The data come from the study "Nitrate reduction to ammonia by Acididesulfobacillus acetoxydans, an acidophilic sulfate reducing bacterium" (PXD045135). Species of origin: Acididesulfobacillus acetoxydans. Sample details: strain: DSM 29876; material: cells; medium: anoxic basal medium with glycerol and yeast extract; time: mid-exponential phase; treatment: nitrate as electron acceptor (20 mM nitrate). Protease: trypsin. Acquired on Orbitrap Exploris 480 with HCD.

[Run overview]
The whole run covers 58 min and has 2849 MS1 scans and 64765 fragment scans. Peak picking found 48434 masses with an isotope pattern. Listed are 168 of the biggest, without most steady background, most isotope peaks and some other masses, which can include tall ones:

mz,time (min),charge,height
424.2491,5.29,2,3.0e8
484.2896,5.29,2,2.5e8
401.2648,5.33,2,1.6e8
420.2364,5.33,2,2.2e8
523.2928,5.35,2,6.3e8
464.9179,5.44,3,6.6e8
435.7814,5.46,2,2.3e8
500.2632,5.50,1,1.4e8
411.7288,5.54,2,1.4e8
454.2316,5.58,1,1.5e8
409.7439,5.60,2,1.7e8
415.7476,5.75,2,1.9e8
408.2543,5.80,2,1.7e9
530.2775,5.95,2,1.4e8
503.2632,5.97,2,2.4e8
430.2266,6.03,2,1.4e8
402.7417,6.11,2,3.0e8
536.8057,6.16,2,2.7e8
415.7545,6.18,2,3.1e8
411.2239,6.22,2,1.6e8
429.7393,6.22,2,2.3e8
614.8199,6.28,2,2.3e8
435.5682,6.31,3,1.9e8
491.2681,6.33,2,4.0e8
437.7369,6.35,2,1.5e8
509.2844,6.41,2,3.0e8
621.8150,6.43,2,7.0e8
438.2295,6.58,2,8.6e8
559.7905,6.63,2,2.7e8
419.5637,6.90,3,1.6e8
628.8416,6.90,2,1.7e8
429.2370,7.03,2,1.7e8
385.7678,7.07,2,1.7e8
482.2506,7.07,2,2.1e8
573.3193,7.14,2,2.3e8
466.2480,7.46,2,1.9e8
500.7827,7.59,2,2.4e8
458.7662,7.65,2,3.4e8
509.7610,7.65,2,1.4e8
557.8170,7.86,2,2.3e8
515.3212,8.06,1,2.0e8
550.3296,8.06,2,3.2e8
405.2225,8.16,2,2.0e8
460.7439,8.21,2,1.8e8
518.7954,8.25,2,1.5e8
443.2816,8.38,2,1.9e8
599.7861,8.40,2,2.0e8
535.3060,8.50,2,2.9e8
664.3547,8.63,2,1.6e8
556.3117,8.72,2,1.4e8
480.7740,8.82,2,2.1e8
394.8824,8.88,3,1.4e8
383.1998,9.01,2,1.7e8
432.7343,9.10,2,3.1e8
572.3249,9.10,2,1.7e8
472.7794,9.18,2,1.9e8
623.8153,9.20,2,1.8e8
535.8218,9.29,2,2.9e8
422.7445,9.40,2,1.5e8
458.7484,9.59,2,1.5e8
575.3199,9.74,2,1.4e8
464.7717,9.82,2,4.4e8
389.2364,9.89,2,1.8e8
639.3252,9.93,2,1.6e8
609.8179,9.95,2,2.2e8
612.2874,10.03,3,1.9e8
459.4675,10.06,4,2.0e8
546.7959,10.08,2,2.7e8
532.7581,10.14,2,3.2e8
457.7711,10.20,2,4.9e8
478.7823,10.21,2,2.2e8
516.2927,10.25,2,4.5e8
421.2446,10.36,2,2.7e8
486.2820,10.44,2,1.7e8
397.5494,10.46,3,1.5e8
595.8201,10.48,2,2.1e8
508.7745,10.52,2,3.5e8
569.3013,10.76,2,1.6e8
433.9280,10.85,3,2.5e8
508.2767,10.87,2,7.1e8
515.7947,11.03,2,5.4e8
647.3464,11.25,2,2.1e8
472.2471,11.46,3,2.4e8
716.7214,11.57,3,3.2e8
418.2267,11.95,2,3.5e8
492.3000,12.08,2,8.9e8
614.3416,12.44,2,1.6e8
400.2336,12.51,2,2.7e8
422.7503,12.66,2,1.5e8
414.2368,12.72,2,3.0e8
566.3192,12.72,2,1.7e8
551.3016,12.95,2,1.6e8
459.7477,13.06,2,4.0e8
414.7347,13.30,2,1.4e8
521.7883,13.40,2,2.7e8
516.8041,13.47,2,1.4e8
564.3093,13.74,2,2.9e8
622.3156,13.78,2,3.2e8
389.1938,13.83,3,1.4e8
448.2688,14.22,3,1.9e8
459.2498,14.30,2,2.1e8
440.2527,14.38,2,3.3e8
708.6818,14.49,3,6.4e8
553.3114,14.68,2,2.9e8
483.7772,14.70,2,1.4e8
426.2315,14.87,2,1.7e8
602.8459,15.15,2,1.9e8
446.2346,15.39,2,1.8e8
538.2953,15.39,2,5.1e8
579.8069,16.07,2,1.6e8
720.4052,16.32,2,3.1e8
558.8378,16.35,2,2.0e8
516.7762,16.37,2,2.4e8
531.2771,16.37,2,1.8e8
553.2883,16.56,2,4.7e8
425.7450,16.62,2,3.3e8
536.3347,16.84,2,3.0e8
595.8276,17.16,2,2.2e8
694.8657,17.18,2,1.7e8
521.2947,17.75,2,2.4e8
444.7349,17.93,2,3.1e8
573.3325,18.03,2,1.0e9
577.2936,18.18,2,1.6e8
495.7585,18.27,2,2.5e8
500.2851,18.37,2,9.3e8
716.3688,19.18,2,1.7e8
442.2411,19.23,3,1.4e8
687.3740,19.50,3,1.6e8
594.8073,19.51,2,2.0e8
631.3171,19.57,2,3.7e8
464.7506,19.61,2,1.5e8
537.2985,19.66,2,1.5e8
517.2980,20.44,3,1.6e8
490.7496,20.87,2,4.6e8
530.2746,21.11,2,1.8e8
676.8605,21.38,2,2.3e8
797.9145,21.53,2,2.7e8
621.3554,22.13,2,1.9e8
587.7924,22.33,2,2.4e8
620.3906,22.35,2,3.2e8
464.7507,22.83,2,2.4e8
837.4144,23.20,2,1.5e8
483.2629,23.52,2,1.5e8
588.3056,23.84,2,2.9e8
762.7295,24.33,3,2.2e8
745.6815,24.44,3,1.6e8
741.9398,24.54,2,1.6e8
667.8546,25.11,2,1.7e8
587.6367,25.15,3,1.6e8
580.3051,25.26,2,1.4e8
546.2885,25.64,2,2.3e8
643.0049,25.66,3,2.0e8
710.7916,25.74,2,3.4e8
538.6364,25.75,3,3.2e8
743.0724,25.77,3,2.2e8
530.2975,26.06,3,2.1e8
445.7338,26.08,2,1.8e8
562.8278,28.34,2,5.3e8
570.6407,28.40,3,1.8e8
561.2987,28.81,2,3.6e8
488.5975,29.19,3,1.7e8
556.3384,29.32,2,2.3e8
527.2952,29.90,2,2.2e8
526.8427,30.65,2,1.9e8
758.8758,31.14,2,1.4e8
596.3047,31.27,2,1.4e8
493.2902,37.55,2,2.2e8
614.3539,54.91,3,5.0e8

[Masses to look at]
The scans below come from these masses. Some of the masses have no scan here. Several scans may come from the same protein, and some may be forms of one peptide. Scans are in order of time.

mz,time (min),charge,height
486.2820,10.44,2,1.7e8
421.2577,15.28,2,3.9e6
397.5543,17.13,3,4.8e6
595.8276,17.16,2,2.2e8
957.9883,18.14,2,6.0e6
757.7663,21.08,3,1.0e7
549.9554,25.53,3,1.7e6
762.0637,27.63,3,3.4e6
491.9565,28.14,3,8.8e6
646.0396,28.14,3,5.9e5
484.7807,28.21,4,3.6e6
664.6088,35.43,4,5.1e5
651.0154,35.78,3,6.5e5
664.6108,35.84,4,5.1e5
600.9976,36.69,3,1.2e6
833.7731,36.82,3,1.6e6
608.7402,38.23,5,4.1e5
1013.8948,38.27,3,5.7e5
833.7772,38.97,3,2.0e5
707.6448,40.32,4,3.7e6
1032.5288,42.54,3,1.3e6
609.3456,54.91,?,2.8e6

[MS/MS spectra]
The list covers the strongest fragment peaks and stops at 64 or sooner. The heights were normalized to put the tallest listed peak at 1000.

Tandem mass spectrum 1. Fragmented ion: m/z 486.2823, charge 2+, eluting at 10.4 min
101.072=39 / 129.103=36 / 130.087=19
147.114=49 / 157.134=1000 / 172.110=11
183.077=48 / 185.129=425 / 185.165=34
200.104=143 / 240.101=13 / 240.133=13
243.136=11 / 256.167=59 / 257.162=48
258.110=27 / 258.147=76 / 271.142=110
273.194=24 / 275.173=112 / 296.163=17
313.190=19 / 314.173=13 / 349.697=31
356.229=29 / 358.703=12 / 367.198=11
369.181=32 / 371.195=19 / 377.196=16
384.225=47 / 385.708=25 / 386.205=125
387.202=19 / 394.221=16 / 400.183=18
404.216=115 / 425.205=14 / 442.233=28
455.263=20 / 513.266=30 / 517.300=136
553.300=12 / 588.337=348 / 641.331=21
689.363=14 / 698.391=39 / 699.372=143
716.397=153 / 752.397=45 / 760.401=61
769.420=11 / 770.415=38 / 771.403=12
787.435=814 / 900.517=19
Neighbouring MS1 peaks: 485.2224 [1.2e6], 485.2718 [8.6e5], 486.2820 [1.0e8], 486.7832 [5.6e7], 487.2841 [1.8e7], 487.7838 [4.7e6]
Best candidate: AIAQAIEQK
Reliability: secure, 99%
Protein: Pterin binding enzyme (DEACI_0769, A0A8S0Y358)
Annotation: {"y1": 147.114, "y2": 275.173, "y3": 404.216, "y4": 517.300, "y5": 588.337, "y6": 716.397, "y6(2+)": 358.703, "y7": 787.435, "y7(2+)": 394.221, "y8": 900.517, "b2": 185.129, "b3": 256.167, "b4": 384.225, "b5": 455.263, "y1-H2O": 129.103, "y1-NH3": 130.087, "y2-H2O": 257.162, "y2-NH3": 258.147, "y3-H2O": 386.205, "y6-H2O": 698.391, "y6-NH3": 699.372, "y6-H2O(2+)": 349.697, "y7-H2O": 769.420, "y7-NH3": 770.415, "y7-NH3(2+)": 385.708, "b4-NH3": 367.198, "a2": 157.134, "a4": 356.229, "int AQ-CO": 172.110, "int AQ": 200.104, "int EQ-H2O": 240.101, "int IE": 243.136, "int EQ": 258.110, "int AQA": 271.142, "int AIE-H2O": 296.163, "int IAQ": 313.190, "int AIE": 314.173, "int IEQ": 371.195, "int QAIE": 442.233, "Q immonium": 101.072}

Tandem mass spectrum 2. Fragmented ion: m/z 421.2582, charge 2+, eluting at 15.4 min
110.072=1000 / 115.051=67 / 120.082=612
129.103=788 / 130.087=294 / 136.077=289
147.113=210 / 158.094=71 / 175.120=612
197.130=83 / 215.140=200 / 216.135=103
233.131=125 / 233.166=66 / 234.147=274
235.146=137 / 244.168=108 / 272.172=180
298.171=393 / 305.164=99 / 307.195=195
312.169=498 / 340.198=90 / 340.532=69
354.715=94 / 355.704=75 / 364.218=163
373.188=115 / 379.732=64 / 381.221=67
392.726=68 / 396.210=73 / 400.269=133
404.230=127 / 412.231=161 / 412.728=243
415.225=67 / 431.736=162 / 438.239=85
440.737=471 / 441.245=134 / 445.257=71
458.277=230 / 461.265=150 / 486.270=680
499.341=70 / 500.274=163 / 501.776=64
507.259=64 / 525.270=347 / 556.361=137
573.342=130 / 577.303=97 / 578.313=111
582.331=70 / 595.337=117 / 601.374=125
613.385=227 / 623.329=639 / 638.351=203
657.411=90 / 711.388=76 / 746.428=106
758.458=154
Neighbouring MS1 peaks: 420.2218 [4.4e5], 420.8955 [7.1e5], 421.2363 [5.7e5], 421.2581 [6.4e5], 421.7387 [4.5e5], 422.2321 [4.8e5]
Best candidate: not identified

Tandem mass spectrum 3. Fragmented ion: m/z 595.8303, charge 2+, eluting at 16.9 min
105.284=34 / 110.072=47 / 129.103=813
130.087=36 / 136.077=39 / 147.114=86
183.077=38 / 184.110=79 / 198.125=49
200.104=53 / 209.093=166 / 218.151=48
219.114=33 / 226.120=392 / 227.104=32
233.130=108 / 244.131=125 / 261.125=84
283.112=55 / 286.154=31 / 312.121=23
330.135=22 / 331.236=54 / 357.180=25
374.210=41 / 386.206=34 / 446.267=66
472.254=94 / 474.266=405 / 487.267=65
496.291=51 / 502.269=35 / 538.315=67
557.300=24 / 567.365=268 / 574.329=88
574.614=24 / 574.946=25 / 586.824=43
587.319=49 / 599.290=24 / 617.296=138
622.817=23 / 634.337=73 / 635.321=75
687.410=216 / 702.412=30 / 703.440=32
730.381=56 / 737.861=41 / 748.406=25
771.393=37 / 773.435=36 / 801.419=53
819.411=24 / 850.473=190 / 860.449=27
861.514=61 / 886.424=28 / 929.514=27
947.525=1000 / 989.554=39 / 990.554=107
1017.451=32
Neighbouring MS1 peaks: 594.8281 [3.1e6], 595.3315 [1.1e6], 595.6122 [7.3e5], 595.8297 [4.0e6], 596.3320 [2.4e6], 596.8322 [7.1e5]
Best candidate: DKPYLQDLAK
Reliability: secure, 99%
Protein: Pterin binding enzyme (DEACI_0769, A0A8S0Y358)
Annotation: {"y1": 147.114, "y2": 218.151, "y3": 331.236, "y4": 446.267, "y5": 574.329, "y6": 687.410, "y7": 850.473, "y8": 947.525, "y8(2+)": 474.266, "y9(2+)": 538.315, "b2": 244.131, "y1-H2O": 129.103, "y1-NH3": 130.087, "y5-NH3": 557.300, "y8-H2O": 929.514, "b2-H2O": 226.120, "b2-NH3": 227.104, "precursor-H2O(2+)": 586.824, "precursor-NH3(2+)": 587.319, "int PY-CO": 233.130, "int PY": 261.125, "int LQD": 357.180, "int PYL": 374.210, "int PYLQ": 502.269, "int PYLQD": 617.296, "int PYLQDL": 730.381, "Y immonium": 136.077}
Probable co-eluting peptide: M[Oxidation]YTEKVMDHFTNPR, charge 3, m/z 595.61; its peaks: y4 487.267, y5 634.337, y6 771.393, y7 886.424

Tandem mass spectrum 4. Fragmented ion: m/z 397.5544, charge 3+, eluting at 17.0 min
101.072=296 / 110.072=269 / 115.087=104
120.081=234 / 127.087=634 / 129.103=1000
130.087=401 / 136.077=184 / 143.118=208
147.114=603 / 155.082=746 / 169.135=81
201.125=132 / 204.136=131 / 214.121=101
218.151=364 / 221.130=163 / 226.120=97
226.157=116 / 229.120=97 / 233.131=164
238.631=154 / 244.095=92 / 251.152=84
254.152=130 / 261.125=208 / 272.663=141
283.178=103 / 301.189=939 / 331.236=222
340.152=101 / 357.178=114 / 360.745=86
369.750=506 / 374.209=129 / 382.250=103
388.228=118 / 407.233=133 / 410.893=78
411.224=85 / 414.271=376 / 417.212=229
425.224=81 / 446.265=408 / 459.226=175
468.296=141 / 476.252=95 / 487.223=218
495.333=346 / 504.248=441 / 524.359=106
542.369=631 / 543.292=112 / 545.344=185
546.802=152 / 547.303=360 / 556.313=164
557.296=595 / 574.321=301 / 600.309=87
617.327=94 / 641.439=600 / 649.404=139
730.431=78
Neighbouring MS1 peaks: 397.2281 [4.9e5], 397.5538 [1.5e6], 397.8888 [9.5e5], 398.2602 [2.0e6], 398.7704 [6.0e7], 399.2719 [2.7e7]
Same neutral mass as scan 3, at another charge and at about the same time. Recurring here: that scan's y1, y2, y3, y4 and y5.
Best candidate: DKPYLQDLAK
Reliability: secure, 99%
Protein: Pterin binding enzyme (DEACI_0769, A0A8S0Y358)
Annotation: {"y1": 147.114, "y2": 218.151, "y3": 331.236, "y4": 446.265, "y5": 574.321, "b4": 504.248, "b5": 617.327, "y1-H2O": 129.103, "y1-NH3": 130.087, "y2-NH3": 201.125, "y5-H2O": 556.313, "y5-NH3": 557.296, "b2-H2O": 226.120, "b4-NH3": 487.223, "b5-NH3": 600.309, "a4": 476.252, "int LQD": 357.178, "int PYL": 374.209, "Q immonium": 101.072, "Y immonium": 136.077}

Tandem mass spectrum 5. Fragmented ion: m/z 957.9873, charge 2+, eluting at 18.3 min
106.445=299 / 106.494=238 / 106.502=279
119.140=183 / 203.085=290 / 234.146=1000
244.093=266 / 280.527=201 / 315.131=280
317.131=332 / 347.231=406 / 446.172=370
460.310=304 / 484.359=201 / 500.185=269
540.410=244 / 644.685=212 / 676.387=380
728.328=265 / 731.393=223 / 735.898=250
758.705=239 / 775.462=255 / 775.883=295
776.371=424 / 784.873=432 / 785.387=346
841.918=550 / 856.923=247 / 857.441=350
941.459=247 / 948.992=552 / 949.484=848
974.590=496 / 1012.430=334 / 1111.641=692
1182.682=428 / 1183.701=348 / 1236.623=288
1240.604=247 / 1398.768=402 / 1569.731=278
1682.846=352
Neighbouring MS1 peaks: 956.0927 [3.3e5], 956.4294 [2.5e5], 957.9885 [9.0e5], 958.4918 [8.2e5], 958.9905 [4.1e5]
Best candidate: MANEATDAHAKVSELISK
Reliability: secure, 99%
Protein: Spore coat protein CotF-like (DEACI_2497, A0A8S0W3M0)
Annotation: {"y2": 234.146, "y3": 347.231, "y4": 460.310, "y6": 676.387, "y7": 775.462, "y9": 974.590, "y10": 1111.641, "y11": 1182.682, "y13": 1398.768, "b2": 203.085, "b3": 317.131, "b4": 446.172, "b10": 1012.430, "b14(2+)": 728.328, "b15(2+)": 784.873, "b5-NH3": 500.185, "b15-NH3(2+)": 776.371, "precursor-H2O(2+)": 948.992, "precursor-NH3(2+)": 949.484, "int NE": 244.093, "int ANE": 315.131}

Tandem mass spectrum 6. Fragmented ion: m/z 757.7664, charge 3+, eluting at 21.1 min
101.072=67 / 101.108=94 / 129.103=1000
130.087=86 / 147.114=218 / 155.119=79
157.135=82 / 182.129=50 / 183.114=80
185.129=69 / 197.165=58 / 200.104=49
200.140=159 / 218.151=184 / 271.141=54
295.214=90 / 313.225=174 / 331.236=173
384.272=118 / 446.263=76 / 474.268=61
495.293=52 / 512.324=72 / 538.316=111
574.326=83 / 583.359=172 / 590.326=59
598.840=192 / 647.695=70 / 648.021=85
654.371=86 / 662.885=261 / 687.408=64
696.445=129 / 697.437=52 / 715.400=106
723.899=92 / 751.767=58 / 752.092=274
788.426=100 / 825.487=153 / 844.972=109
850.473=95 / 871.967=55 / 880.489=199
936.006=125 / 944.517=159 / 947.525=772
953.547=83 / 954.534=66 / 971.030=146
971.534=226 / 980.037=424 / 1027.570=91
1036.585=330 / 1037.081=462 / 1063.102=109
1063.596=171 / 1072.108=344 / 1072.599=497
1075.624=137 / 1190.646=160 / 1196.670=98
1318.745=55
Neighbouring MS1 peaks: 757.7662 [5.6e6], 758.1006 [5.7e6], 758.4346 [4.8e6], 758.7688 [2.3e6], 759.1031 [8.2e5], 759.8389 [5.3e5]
Against scan 3, the neutral mass is about 1080.63 Da heavier. Recurring here: scan 3's y3, y4, y5, y6, y7, y8, y8(2+) and y9(2+).
Best candidate: KAIAQAIEQKDKPYLQDLAK
Reliability: secure, 99%
Protein: Pterin binding enzyme (DEACI_0769, A0A8S0Y358)
Annotation: {"y1": 147.114, "y2": 218.151, "y3": 331.236, "y4": 446.263, "y5": 574.326, "y6": 687.408, "y7": 850.473, "y8": 947.525, "y8(2+)": 474.268, "y9": 1075.624, "y9(2+)": 538.316, "y10": 1190.646, "y11": 1318.745, "y12(2+)": 723.899, "y13(2+)": 788.426, "y14(2+)": 844.972, "y15(2+)": 880.489, "y16(2+)": 944.517, "y17(2+)": 980.037, "y18(2+)": 1036.585, "y19(2+)": 1072.108, "b2": 200.140, "b3": 313.225, "b5": 512.324, "b6": 583.359, "b7": 696.445, "b8": 825.487, "b9": 953.547, "b11": 1196.670, "b11(2+)": 598.840, "b12(2+)": 662.885, "b17(2+)": 971.030, "b18(2+)": 1027.570, "b19(2+)": 1063.102, "y1-H2O": 129.103, "y1-NH3": 130.087, "y15-NH3(2+)": 871.967, "y16-NH3(2+)": 936.006, "b2-H2O": 182.129, "b2-NH3": 183.114, "b3-H2O": 295.214, "b5-NH3": 495.293, "b11-NH3(2+)": 590.326, "b12-NH3(2+)": 654.371, "a1": 101.108, "precursor-H2O(3+)": 751.767, "precursor-NH3(3+)": 752.092, "int AI-CO": 157.135, "int AI": 185.129, "int AQ": 200.104, "int AQA": 271.141, "Q immonium": 101.072, "b17(2+) M+1": 971.534, "y18(2+) M+1": 1037.081, "b19(2+) M+1": 1063.596}

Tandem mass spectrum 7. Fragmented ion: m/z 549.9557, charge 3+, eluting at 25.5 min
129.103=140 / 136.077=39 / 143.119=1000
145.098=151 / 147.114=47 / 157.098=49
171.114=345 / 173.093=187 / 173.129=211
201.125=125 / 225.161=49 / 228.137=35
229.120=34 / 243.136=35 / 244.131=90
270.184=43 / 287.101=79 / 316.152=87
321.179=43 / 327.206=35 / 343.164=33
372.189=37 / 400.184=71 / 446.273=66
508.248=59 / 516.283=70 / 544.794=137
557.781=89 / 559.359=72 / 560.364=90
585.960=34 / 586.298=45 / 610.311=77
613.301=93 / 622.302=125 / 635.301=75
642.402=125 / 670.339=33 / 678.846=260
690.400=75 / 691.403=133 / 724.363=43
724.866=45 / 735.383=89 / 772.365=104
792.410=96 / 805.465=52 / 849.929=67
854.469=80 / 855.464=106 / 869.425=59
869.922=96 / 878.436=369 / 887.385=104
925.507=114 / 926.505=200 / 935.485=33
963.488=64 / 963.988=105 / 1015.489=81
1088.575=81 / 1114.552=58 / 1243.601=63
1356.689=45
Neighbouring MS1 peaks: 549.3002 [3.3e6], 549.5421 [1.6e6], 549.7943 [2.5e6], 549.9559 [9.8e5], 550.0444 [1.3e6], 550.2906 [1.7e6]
Best candidate: SLDLMGPEYPIKER
Reliability: secure, 99%
Protein: Lantibiotic protection ABC super ATP binding cassette transporter (DEACI_0115, A0A8S0W648)
Annotation: {"y5": 642.402, "y6": 805.465, "y8(2+)": 516.283, "y9": 1088.575, "y9(2+)": 544.794, "y10(2+)": 610.311, "y12(2+)": 724.363, "b2": 201.125, "b3": 316.152, "a2": 173.129, "Y immonium": 136.077, "y12(2+) M+1": 724.866}
Probable co-eluting peptide: GLVGLGDNLLEVKDHGEQSSK, charge 4, m/z 549.54; its peaks: y1 147.114, b2 171.114, b3 270.184, y3 321.179, b4 327.206, y6 635.301, y7 772.365, y9 1015.489, y10 1114.552, y11 1243.601, y12 1356.689

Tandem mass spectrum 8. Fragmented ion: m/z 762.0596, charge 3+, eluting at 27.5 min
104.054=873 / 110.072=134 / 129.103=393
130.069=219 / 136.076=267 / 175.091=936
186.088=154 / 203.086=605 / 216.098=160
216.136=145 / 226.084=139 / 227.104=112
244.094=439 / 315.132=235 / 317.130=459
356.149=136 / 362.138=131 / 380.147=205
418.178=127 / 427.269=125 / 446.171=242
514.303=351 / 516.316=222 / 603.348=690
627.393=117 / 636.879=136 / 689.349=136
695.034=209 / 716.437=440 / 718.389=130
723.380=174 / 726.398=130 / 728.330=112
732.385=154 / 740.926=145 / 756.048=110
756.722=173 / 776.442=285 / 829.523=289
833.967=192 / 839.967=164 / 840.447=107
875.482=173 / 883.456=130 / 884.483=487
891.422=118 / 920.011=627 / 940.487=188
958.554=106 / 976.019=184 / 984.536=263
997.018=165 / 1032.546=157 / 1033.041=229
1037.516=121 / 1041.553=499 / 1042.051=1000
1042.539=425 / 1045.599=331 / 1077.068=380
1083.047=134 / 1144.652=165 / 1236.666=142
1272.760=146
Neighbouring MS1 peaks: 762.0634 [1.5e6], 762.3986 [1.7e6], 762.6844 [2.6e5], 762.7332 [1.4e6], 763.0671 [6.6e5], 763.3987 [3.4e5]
Against scan 5, the neutral mass is about 369.20 Da heavier. The peaks in common include that scan's b2, b3, b4 and b14(2+). Moved by the same mass: scan 5's y2 to 603.348 (y7 here), y3 to 716.437 (y8 here), y4 to 829.523 (y9 here), y6 to 1045.599 (y11 here), y7 to 1144.652 (y12 here).
Best candidate: MANEATDAHAKVSELISKAGGIA
Reliability: secure, 99%
Protein: Spore coat protein CotF-like (DEACI_2497, A0A8S0W3M0)
Annotation: {"y6": 516.316, "y7": 603.348, "y8": 716.437, "y9": 829.523, "y10": 958.554, "y11": 1045.599, "y12": 1144.652, "y13": 1272.760, "y13(2+)": 636.879, "y15(2+)": 740.926, "y16(2+)": 776.442, "y17(2+)": 833.967, "y18(2+)": 884.483, "y19(2+)": 920.011, "y20(2+)": 984.536, "y21(2+)": 1041.553, "y22(2+)": 1077.068, "b2": 203.086, "b3": 317.130, "b4": 446.171, "b14(2+)": 728.330, "y18-H2O(2+)": 875.482, "y20-NH3(2+)": 976.019, "y21-H2O(2+)": 1032.546, "y21-NH3(2+)": 1033.041, "a2": 175.091, "a4": 418.178, "precursor-H2O(3+)": 756.048, "int AN": 186.088, "int NE-CO": 216.098, "int SK": 216.136, "int NE-H2O": 226.084, "int NE": 244.094, "int ANE": 315.132, "M immonium": 104.054, "H immonium": 110.072, "y21(2+) M+1": 1042.051}

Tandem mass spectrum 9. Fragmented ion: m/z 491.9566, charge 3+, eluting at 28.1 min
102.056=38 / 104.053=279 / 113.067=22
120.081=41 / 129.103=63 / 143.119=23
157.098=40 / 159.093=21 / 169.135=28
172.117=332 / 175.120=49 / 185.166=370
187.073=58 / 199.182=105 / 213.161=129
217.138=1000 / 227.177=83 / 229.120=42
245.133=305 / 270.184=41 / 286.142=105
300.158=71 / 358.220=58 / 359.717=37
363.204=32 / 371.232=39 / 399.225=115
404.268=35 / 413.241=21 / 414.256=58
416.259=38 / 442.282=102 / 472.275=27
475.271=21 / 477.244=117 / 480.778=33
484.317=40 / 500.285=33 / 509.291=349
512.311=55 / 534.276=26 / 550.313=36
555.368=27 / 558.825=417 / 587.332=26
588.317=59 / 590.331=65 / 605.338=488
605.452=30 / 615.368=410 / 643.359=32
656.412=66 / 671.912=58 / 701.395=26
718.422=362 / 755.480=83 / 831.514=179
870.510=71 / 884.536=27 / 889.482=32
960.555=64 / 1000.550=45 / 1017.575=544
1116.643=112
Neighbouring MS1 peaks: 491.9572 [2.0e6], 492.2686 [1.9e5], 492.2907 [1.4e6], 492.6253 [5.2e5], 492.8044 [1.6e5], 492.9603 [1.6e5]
Best candidate: MIIVGELINSTRK
Reliability: probable, 95%
Not ruled out: MLIVGELINTSRK, outside chance, 5%
The evidence is split between these peptides.
Protein: Pterin binding enzyme (DEACI_0769, A0A8S0Y358)
Annotation, assuming the first: {"y3": 404.268, "y5": 605.338, "y6": 718.422, "y6(2+)": 359.717, "y7": 831.514, "y7(2+)": 416.259, "y8": 960.555, "y8(2+)": 480.778, "y9": 1017.575, "y9(2+)": 509.291, "y10": 1116.643, "y10(2+)": 558.825, "y11(2+)": 615.368, "y12(2+)": 671.912, "b2": 245.133, "b3": 358.220, "b6": 643.359, "y1-H2O": 129.103, "y5-H2O": 587.332, "y5-NH3": 588.317, "y6-NH3": 701.395, "y9-NH3": 1000.550, "y9-H2O(2+)": 500.285, "y10-NH3(2+)": 550.313, "a2": 217.138, "int VG": 157.098, "int IV-CO": 185.166, "int GE": 187.073, "int II-CO": 199.182, "int IV": 213.161, "int II": 227.177, "int IVG": 270.184, "int VGE": 286.142, "int GEL": 300.158, "int IVGE": 399.225, "int GELI": 413.241, "E immonium": 102.056, "M immonium": 104.053}

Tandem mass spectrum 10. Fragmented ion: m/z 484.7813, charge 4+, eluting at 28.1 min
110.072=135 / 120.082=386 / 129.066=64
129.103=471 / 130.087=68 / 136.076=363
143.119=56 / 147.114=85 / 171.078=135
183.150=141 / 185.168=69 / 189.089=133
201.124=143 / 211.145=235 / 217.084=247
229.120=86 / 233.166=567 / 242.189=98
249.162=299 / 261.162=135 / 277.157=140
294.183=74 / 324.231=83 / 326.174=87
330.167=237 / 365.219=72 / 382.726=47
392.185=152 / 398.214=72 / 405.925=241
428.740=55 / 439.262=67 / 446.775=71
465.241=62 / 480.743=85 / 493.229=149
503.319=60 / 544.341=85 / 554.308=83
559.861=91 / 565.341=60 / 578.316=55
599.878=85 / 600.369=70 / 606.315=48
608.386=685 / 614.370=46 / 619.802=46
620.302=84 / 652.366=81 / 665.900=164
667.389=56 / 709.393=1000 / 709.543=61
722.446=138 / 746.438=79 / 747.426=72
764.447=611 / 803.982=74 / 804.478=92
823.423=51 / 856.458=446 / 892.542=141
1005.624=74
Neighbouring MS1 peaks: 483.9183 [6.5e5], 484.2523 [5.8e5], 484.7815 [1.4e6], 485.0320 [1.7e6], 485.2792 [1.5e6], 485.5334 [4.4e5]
Best candidate: TDIYLDPLIKPLGVNHK
Reliability: secure, 99%
Protein: Pterin binding enzyme (DEACI_0769, A0A8S0Y358)
Annotation: {"y1": 147.114, "y3": 398.214, "y5": 554.308, "y6": 667.389, "y7": 764.447, "y7(2+)": 382.726, "y8": 892.542, "y8(2+)": 446.775, "y9": 1005.624, "y9(2+)": 503.319, "y10(2+)": 559.861, "y11(2+)": 608.386, "y11(3+)": 405.925, "y12(2+)": 665.900, "y13(2+)": 722.446, "y14(2+)": 803.982, "b2": 217.084, "b3": 330.167, "b4": 493.229, "b5": 606.315, "y1-H2O": 129.103, "y1-NH3": 130.087, "y7-NH3": 747.426, "y11-NH3(2+)": 599.878, "b10-NH3(2+)": 578.316, "a2": 189.089, "a4": 465.241, "int PL-CO": 183.150, "int DI-CO": 201.124, "int PL": 211.145, "int DI": 229.120, "int IK": 242.189, "int IY-CO": 249.162, "int IY": 277.157, "int PLI": 324.231, "int LDP": 326.174, "int DIY": 392.185, "H immonium": 110.072, "Y immonium": 136.076, "y14(2+) M+1": 804.478}
Probable co-eluting peptide: LFGSSLAFK, charge 2, m/z 485.28; its peaks: b2 261.162, y2 294.183, y3 365.219, y5 565.341, y6 652.366, y7 709.393, y8 856.458

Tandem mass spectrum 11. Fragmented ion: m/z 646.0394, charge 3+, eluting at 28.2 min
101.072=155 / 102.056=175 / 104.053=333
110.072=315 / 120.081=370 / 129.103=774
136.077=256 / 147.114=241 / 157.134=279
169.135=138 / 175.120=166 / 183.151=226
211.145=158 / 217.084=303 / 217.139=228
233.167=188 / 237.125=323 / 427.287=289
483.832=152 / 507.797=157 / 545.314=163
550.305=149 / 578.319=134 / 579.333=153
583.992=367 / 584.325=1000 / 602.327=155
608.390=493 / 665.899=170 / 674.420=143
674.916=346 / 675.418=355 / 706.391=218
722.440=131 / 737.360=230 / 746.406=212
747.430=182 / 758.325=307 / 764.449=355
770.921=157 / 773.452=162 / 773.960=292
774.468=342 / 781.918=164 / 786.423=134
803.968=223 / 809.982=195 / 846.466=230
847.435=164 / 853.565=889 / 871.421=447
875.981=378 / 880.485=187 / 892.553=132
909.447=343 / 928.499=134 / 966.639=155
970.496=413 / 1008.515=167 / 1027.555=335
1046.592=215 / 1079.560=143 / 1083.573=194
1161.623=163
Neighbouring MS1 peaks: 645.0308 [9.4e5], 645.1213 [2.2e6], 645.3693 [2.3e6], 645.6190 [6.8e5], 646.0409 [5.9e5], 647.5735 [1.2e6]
The same neutral mass as scan 10, in a different charge state and at about the same time. The peaks in common include that scan's b2, y1, y7, y8, y11(2+), y12(2+), y13(2+) and y14(2+).
Best candidate: TDIYLDPLIKPLGVNHK
Reliability: secure, 99%
Protein: Pterin binding enzyme (DEACI_0769, A0A8S0Y358)
Annotation: {"y1": 147.114, "y7": 764.449, "y8": 892.553, "y11(2+)": 608.390, "y12(2+)": 665.899, "y13(2+)": 722.440, "y14(2+)": 803.968, "b2": 217.084, "y1-H2O": 129.103, "y7-NH3": 747.430, "b10-NH3(2+)": 578.319, "H immonium": 110.072, "Y immonium": 136.077}
Probable co-eluting peptide: RVEDEELVLPLKQVIR, charge 3, m/z 646.05; its peaks: y1 175.120, y7 853.565, b7 871.421, b8 970.496, b9 1083.573

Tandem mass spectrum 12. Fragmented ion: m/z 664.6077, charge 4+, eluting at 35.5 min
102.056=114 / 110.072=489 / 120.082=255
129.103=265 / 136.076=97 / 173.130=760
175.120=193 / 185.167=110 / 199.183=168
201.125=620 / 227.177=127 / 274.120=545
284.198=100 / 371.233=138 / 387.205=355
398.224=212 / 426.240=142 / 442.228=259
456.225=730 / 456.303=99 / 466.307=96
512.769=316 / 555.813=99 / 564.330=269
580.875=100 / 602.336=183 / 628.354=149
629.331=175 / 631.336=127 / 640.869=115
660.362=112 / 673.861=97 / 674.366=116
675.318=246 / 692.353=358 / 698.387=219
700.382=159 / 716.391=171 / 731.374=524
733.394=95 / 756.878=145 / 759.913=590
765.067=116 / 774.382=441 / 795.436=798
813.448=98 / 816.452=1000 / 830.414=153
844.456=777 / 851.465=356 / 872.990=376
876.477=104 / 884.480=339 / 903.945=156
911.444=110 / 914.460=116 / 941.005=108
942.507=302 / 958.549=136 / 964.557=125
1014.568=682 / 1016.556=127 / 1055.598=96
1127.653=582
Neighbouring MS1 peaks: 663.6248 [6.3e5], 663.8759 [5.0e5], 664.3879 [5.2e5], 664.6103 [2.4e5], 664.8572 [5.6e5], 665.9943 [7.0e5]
Best candidate: ERYPEVHIISGLSNVSFGLPERR
Reliability: probable, 90%
Protein: Pterin binding enzyme (DEACI_0769, A0A8S0Y358)
Annotation: {"y1": 175.120, "y11(2+)": 631.336, "y13(2+)": 716.391, "y14(2+)": 759.913, "y15(2+)": 816.452, "y16(2+)": 872.990, "y19(2+)": 1055.598, "b5": 675.318, "b6": 774.382, "b7": 911.444, "b7(2+)": 456.225, "b8(2+)": 512.769, "b19(3+)": 700.382, "a1": 102.056, "precursor-NH3(4+)": 660.362, "int IISG": 371.233, "H immonium": 110.072, "F immonium": 120.082, "Y immonium": 136.076}
Probable co-eluting peptide: SWIFPPEPSLR, charge 2, m/z 664.86; its peaks: b2 274.120, b3 387.205, y6 698.387, y7 795.436, y8 942.507

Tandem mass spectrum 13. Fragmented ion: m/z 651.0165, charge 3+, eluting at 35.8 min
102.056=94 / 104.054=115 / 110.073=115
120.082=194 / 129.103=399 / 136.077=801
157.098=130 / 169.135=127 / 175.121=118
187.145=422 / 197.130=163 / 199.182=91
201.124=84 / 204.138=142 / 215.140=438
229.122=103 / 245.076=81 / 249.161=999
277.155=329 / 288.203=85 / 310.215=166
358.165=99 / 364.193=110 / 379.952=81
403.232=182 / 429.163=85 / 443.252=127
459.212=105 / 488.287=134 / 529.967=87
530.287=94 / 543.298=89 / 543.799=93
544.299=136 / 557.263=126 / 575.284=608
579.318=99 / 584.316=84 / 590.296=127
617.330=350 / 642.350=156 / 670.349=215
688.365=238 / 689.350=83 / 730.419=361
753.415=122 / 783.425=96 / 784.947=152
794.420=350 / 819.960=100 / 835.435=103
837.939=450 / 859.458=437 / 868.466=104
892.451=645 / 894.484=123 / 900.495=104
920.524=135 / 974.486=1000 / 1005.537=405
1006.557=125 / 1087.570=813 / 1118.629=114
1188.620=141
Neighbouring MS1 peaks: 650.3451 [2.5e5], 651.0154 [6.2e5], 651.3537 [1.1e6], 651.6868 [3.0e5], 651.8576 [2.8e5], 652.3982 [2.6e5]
Best candidate: YLSPEDKLIGFLGDAGAGK
Reliability: secure, 99%
Protein: Lantibiotic protection ABC super ATP binding cassette transporter (DEACI_0115, A0A8S0W648)
Annotation: {"y2": 204.138, "y5": 403.232, "y7": 575.284, "y8": 688.365, "y9": 835.435, "y10": 892.451, "y11": 1005.537, "y12": 1118.629, "y16(2+)": 794.420, "y17(2+)": 837.939, "y18(2+)": 894.484, "b2": 277.155, "b3": 364.193, "b9(2+)": 530.287, "y1-H2O": 129.103, "y7-H2O": 557.263, "y8-H2O": 670.349, "a2": 249.161, "int LS": 201.124, "int ED": 245.076, "int SPED": 429.163, "E immonium": 102.056, "F immonium": 120.082, "Y immonium": 136.077}
Probable co-eluting peptide: LTLDEIEAEIR, charge 2, m/z 651.36; its peaks: y1 175.121, b2 215.140, y2 288.203, b4 443.252, y4 488.287, y5 617.330, y7 859.458, y8 974.486, y9 1087.570, y10 1188.620

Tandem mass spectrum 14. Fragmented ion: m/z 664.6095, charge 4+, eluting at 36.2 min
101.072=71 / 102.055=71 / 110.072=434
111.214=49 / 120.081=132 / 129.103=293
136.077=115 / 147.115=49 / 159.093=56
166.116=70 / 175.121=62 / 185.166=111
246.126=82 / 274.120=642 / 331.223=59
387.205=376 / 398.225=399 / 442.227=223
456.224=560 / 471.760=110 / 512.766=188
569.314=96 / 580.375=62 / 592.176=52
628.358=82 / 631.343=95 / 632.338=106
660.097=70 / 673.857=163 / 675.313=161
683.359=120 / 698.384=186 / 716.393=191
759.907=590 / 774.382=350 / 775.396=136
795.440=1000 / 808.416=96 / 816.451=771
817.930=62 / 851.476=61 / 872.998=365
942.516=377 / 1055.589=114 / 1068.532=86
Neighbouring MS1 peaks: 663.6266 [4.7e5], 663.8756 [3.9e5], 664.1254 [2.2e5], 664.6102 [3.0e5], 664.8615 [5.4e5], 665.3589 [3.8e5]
Same precursor as scan 12. Recurring here: that scan's b8(2+), y1, y11(2+), y13(2+), y14(2+), y15(2+), y16(2+) and y19(2+).
Best candidate: ERYPEVHIISGLSNVSFGLPERR
Reliability: probable, 90%
Protein: Pterin binding enzyme (DEACI_0769, A0A8S0Y358)
Annotation: {"y1": 175.121, "y2": 331.223, "y2(2+)": 166.116, "y11(2+)": 631.343, "y13(2+)": 716.393, "y14(2+)": 759.907, "y15(2+)": 816.451, "y16(2+)": 872.998, "y19(2+)": 1055.589, "b5": 675.313, "b6": 774.382, "b7(2+)": 456.224, "b8(2+)": 512.766, "b9(2+)": 569.314, "b11-H2O(2+)": 632.338, "a1": 102.055, "precursor-H2O(4+)": 660.097, "H immonium": 110.072, "F immonium": 120.081, "Y immonium": 136.077}
Probable co-eluting peptide: SWIFPPEPSLR, charge 2, m/z 664.86; its peaks: b2 274.120, b3 387.205, y6 698.384, y7 795.440, y8 942.516

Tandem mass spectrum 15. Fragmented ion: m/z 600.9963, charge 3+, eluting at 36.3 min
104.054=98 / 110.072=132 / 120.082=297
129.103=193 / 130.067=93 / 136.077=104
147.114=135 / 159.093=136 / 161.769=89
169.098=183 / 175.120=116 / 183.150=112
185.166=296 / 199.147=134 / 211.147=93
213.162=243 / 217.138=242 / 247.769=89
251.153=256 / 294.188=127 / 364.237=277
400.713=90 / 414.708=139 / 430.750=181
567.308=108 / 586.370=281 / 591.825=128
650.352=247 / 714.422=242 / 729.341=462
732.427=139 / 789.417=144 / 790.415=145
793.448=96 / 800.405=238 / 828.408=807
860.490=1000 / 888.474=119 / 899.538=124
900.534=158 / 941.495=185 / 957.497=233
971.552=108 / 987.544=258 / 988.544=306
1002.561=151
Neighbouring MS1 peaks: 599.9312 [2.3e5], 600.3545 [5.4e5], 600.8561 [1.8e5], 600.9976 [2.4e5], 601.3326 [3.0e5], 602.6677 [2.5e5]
Best candidate: ERWEQVLPLVQEFK
Reliability: probable, 90%
Protein: Pterin binding enzyme (DEACI_0769, A0A8S0Y358)
Annotation: {"y1": 147.114, "y2": 294.188, "y5": 650.352, "y7": 860.490, "y7(2+)": 430.750, "b5": 729.341, "b6": 828.408, "b6(2+)": 414.708, "b7": 941.495, "y1-H2O": 129.103, "b9-H2O(2+)": 567.308, "F immonium": 120.082, "W immonium": 159.093}

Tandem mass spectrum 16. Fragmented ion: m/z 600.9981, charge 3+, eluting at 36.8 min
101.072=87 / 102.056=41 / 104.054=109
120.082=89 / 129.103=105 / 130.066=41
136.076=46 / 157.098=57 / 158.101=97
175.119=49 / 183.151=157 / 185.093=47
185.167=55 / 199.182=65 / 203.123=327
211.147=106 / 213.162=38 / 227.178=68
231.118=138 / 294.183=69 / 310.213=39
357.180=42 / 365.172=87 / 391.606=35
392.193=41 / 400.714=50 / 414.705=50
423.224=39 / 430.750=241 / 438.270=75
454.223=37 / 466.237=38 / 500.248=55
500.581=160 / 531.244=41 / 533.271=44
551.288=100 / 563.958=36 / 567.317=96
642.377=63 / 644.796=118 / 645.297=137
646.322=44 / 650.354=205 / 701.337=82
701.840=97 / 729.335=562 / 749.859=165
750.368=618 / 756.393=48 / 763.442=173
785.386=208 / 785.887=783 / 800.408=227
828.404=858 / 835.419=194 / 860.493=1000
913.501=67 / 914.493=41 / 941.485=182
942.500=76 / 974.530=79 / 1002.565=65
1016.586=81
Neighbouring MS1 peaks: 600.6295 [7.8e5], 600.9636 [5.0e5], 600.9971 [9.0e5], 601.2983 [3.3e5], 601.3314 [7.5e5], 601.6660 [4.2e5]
The same precursor as scan 15. Recurring here: scan 15's b5, b6, b6(2+), b7, y2, y5, y7 and y7(2+).
Best candidate: ERWEQVLPLVQEFK
Reliability: secure, 99%
Protein: Pterin binding enzyme (DEACI_0769, A0A8S0Y358)
Annotation: {"y2": 294.183, "y3": 423.224, "y4": 551.288, "y5": 650.354, "y6": 763.442, "y7": 860.493, "y7(2+)": 430.750, "b5": 729.335, "b5(2+)": 365.172, "b6": 828.404, "b6(2+)": 414.705, "b7": 941.485, "y1-H2O": 129.103, "y4-H2O": 533.271, "b3-H2O": 454.223, "b9-H2O(2+)": 567.317, "a1": 102.056, "a5": 701.337, "a6": 800.408, "int LP-CO": 183.151, "int VL-CO": 185.167, "int LP": 211.147, "int VL": 213.162, "int VLP": 310.213, "int EQV": 357.180, "int QVLP": 438.270, "Q immonium": 101.072, "F immonium": 120.082}

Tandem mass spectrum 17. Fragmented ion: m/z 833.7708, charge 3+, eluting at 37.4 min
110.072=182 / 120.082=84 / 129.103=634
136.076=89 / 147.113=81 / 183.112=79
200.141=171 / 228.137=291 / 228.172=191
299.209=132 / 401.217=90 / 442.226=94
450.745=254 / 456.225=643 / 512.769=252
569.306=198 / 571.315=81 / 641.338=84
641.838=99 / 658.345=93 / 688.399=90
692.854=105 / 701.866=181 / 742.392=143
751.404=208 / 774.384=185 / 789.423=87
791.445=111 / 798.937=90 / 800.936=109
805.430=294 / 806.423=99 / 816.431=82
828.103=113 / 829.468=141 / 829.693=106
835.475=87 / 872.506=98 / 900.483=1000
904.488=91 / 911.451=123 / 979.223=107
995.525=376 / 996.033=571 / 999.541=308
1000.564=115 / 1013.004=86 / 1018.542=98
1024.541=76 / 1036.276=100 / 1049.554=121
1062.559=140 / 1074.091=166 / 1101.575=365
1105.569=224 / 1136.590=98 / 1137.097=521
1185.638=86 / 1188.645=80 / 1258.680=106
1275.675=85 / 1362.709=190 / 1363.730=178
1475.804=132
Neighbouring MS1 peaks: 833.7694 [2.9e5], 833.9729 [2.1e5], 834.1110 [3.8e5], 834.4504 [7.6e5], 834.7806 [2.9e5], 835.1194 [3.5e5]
Relative to scan 12, this peptide measures about 156.11 Da lighter. Shared peaks include scan 12's b6, b7, b7(2+) and b8(2+).
Best candidate: ERYPEVHIISGLSNVSFGLPER
Reliability: probable, 90%
Protein: Pterin binding enzyme (DEACI_0769, A0A8S0Y358)
Annotation: {"y3": 401.217, "y5": 571.315, "y7": 805.430, "y8": 904.488, "y9": 1018.542, "y10": 1105.569, "y12": 1275.675, "y13": 1362.709, "y14": 1475.804, "y21(2+)": 1185.638, "b6": 774.384, "b7": 911.451, "b7(2+)": 456.225, "b8": 1024.541, "b8(2+)": 512.769, "b9(2+)": 569.306, "b11(2+)": 641.338, "b14-H2O(2+)": 789.423, "precursor-NH3(3+)": 828.103, "H immonium": 110.072, "F immonium": 120.082, "Y immonium": 136.076, "b11(2+) M+1": 641.838}

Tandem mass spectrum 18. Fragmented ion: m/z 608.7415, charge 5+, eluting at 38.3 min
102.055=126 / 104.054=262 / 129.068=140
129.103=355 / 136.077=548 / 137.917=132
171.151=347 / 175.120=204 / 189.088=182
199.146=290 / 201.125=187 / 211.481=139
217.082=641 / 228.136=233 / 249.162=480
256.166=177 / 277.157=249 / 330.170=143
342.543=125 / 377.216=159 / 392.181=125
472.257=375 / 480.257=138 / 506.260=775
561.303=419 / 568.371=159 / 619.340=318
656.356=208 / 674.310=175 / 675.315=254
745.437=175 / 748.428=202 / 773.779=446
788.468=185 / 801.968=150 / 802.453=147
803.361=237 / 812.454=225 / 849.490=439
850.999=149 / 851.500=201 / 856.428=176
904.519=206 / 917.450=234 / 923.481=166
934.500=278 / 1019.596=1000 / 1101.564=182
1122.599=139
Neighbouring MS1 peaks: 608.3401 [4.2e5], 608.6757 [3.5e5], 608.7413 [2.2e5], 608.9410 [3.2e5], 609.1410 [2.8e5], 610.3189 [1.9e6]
Compared with scan 10, the neutral mass is about 1103.58 Da heavier. Shared peaks include scan 10's b2 and b3. Moved by the same mass, divided by the ion's charge: scan 10's y7(2+) to 934.500 (y17(2+) here), y11(3+) to 773.779 (y21(3+) here).
Best candidate: TDIYLDPLIKPLGVNHKFGAEVLETTR
Reliability: probable, 90%
Protein: Pterin binding enzyme (DEACI_0769, A0A8S0Y358)
Annotation: {"y1": 175.120, "y3": 377.216, "y4": 506.260, "y5": 619.340, "y10": 1122.599, "y17(2+)": 934.500, "y21(3+)": 773.779, "b2": 217.082, "b3": 330.170, "a2": 189.088, "int DIY": 392.181, "E immonium": 102.055, "Y immonium": 136.077}
Probable co-eluting peptide: GAVLTAPLAILESDPEAR, charge 3, m/z 608.34; its peaks: b2 129.068, b3 228.136, y4 472.257, y6 674.310, y7 803.361

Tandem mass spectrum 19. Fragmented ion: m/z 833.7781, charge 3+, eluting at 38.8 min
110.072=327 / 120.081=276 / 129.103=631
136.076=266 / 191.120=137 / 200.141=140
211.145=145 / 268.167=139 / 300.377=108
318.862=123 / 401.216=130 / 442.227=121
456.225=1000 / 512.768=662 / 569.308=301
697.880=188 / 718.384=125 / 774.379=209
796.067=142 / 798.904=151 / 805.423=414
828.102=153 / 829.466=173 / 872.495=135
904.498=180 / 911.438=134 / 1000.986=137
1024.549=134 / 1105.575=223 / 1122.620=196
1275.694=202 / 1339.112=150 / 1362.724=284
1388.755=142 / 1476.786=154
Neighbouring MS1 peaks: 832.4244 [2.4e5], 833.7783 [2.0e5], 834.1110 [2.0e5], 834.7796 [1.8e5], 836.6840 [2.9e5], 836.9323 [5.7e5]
The same precursor as scan 17. Recurring here: scan 17's b8(2+), b9(2+), y3, y7, y8, y10, y12 and y13.
Best candidate: ERYPEVHIISGLSNVSFGLPER
Reliability: probable, 90%
Protein: Pterin binding enzyme (DEACI_0769, A0A8S0Y358)
Annotation: {"y3": 401.216, "y6": 718.384, "y7": 805.423, "y8": 904.498, "y10": 1105.575, "y12": 1275.694, "y13": 1362.724, "b6": 774.379, "b7": 911.438, "b7(2+)": 456.225, "b8(2+)": 512.768, "b9(2+)": 569.308, "b12(2+)": 697.880, "precursor-NH3(3+)": 828.102, "int LP": 211.145, "int GLP": 268.167, "H immonium": 110.072, "F immonium": 120.081, "Y immonium": 136.076}

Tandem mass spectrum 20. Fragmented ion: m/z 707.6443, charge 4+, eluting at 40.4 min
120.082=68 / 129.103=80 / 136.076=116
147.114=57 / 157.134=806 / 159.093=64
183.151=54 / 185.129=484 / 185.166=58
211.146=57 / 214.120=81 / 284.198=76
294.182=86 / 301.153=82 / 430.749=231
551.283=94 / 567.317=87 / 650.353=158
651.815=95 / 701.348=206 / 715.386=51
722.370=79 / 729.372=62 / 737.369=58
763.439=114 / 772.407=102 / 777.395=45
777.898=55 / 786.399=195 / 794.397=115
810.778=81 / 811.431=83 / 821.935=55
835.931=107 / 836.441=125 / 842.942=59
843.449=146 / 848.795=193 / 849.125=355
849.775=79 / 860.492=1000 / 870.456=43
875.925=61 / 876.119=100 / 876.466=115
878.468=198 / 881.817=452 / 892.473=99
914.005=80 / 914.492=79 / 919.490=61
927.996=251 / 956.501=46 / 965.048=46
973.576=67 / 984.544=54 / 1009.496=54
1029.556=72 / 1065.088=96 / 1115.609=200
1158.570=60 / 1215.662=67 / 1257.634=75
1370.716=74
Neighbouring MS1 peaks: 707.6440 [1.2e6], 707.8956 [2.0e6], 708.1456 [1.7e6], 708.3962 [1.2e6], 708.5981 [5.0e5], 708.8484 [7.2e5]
Compared with scan 16, this peptide measures about 1026.58 Da heavier. The peaks in common include that scan's y2, y4, y5, y6, y7 and y7(2+). Moved by the same mass, divided by the ion's charge: scan 16's b5(2+) to 878.468 (b15(2+) here), b6(2+) to 927.996 (b16(2+) here).
Best candidate: ALVNSITAEKERWEQVLPLVQEFK
Reliability: secure, 99%
Protein: Pterin binding enzyme (DEACI_0769, A0A8S0Y358)
Annotation: {"y1": 147.114, "y2": 294.182, "y4": 551.283, "y5": 650.353, "y6": 763.439, "y7": 860.492, "y7(2+)": 430.749, "y8": 973.576, "y15(2+)": 965.048, "y16(2+)": 1029.556, "y17(2+)": 1065.088, "y18(2+)": 1115.609, "y20(2+)": 1215.662, "y20(3+)": 810.778, "y21(3+)": 848.795, "y22(3+)": 881.817, "b2": 185.129, "b3": 284.198, "b15(2+)": 878.468, "b16(2+)": 927.996, "b17(2+)": 984.544, "y1-H2O": 129.103, "y14-NH3(2+)": 892.473, "b16-NH3(2+)": 919.490, "a2": 157.134, "int LP-CO": 183.151, "int LP": 211.146, "int VN": 214.120, "int VNS": 301.153, "int PLVQE": 567.317, "F immonium": 120.082, "W immonium": 159.093, "y21(3+) M+1": 849.125}

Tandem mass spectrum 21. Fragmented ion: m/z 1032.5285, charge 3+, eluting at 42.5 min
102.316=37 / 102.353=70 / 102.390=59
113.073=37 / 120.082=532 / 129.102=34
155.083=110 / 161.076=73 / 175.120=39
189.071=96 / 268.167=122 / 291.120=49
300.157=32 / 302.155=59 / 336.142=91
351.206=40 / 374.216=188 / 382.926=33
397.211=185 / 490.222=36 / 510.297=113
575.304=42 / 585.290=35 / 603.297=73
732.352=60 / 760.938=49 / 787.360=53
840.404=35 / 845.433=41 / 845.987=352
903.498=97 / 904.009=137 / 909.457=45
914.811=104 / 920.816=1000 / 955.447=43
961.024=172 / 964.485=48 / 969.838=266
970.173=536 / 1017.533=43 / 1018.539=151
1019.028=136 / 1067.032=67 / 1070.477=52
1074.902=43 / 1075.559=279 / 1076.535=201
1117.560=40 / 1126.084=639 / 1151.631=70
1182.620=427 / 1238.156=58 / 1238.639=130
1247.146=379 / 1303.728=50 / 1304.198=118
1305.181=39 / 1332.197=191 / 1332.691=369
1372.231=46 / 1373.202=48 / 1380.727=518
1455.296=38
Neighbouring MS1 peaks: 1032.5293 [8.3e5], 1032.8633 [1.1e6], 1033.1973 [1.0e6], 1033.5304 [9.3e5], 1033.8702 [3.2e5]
Best candidate: GMFPGLELTNDDDGINVRPLPLLEDAQR
Reliability: secure, 99%
Protein: Lantibiotic protection ABC super ATP binding cassette transporter (DEACI_0115, A0A8S0W648)
Annotation: {"y1": 175.120, "y3": 374.216, "y10": 1151.631, "y13(2+)": 760.938, "y15(2+)": 845.987, "y16(2+)": 903.498, "y17(2+)": 961.024, "y18(2+)": 1018.539, "y19(2+)": 1075.559, "y20(2+)": 1126.084, "y21(2+)": 1182.620, "y22(2+)": 1247.146, "y24(2+)": 1332.197, "y25(2+)": 1380.727, "y25(3+)": 920.816, "y26(3+)": 969.838, "b2": 189.071, "b3": 336.142, "b5": 490.222, "b6": 603.297, "b7": 732.352, "b8": 845.433, "b24(2+)": 1304.198, "y19-NH3(2+)": 1067.032, "y22-H2O(2+)": 1238.156, "y22-NH3(2+)": 1238.639, "y25-NH3(2+)": 1372.231, "b6-H2O": 585.290, "b21-H2O(2+)": 1117.560, "a2": 161.076, "a6": 575.304, "int PG": 155.083, "int PGL": 268.167, "int GLE": 300.157, "int FPG": 302.155, "int PGLE": 397.211, "int PGLEL": 510.297, "F immonium": 120.082, "y26(3+) M+1": 970.173, "y24(2+) M+1": 1332.691}

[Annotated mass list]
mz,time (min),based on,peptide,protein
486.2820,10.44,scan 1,AIAQAIEQK,Pterin binding enzyme (A0A8S0Y358)
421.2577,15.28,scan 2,no label,-
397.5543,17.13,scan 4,DKPYLQDLAK,Pterin binding enzyme (A0A8S0Y358)
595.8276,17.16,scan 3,DKPYLQDLAK,Pterin binding enzyme (A0A8S0Y358)
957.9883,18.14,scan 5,MANEATDAHAKVSELISK,Spore coat protein CotF-like (A0A8S0W3M0)
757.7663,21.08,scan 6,KAIAQAIEQKDKPYLQDLAK,Pterin binding enzyme (A0A8S0Y358)
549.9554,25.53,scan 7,SLDLMGPEYPIKER,Lantibiotic protection ABC super ATP binding cassette transporter (A0A8S0W648)
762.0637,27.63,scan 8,MANEATDAHAKVSELISKAGGIA,Spore coat protein CotF-like (A0A8S0W3M0)
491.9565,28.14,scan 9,MIIVGELINSTRK,Pterin binding enzyme (A0A8S0Y358)
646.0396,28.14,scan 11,TDIYLDPLIKPLGVNHK,Pterin binding enzyme (A0A8S0Y358)
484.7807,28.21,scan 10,TDIYLDPLIKPLGVNHK,Pterin binding enzyme (A0A8S0Y358)
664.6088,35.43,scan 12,ERYPEVHIISGLSNVSFGLPERR,Pterin binding enzyme (A0A8S0Y358)
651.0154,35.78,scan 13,YLSPEDKLIGFLGDAGAGK,Lantibiotic protection ABC super ATP binding cassette transporter (A0A8S0W648)
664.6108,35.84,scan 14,ERYPEVHIISGLSNVSFGLPERR,Pterin binding enzyme (A0A8S0Y358)
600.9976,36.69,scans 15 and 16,ERWEQVLPLVQEFK,Pterin binding enzyme (A0A8S0Y358)
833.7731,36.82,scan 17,ERYPEVHIISGLSNVSFGLPER,Pterin binding enzyme (A0A8S0Y358)
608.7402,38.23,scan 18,TDIYLDPLIKPLGVNHKFGAEVLETTR,Pterin binding enzyme (A0A8S0Y358)
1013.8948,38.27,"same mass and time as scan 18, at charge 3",TDIYLDPLIKPLGVNHKFGAEVLETTR,Pterin binding enzyme (A0A8S0Y358)
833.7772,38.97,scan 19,ERYPEVHIISGLSNVSFGLPER,Pterin binding enzyme (A0A8S0Y358)
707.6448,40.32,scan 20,ALVNSITAEKERWEQVLPLVQEFK,Pterin binding enzyme (A0A8S0Y358)
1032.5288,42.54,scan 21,GMFPGLELTNDDDGINVRPLPLLEDAQR,Lantibiotic protection ABC super ATP binding cassette transporter (A0A8S0W648)
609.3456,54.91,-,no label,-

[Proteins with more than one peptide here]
- Scans 1, 3, 4, 6, 9, 10, 11, 12, 14, 15, 16, 17, 18, 19 and 20: 10 peptides of Pterin binding enzyme (DEACI_0769, A0A8S0Y358). These scans cover residues 1-32, 92-115, 154-180 and 184-206 of its 264 residues.
- Scans 5 and 8: 2 peptides of Spore coat protein CotF-like (DEACI_2497, A0A8S0W3M0). These scans cover residues 43-65 of its 65 residues.
- Scans 7, 13 and 21: 3 peptides of Lantibiotic protection ABC super ATP binding cassette transporter (DEACI_0115, A0A8S0W648). These scans cover residues 35-53, 59-86 and 300-313 of its 313 residues.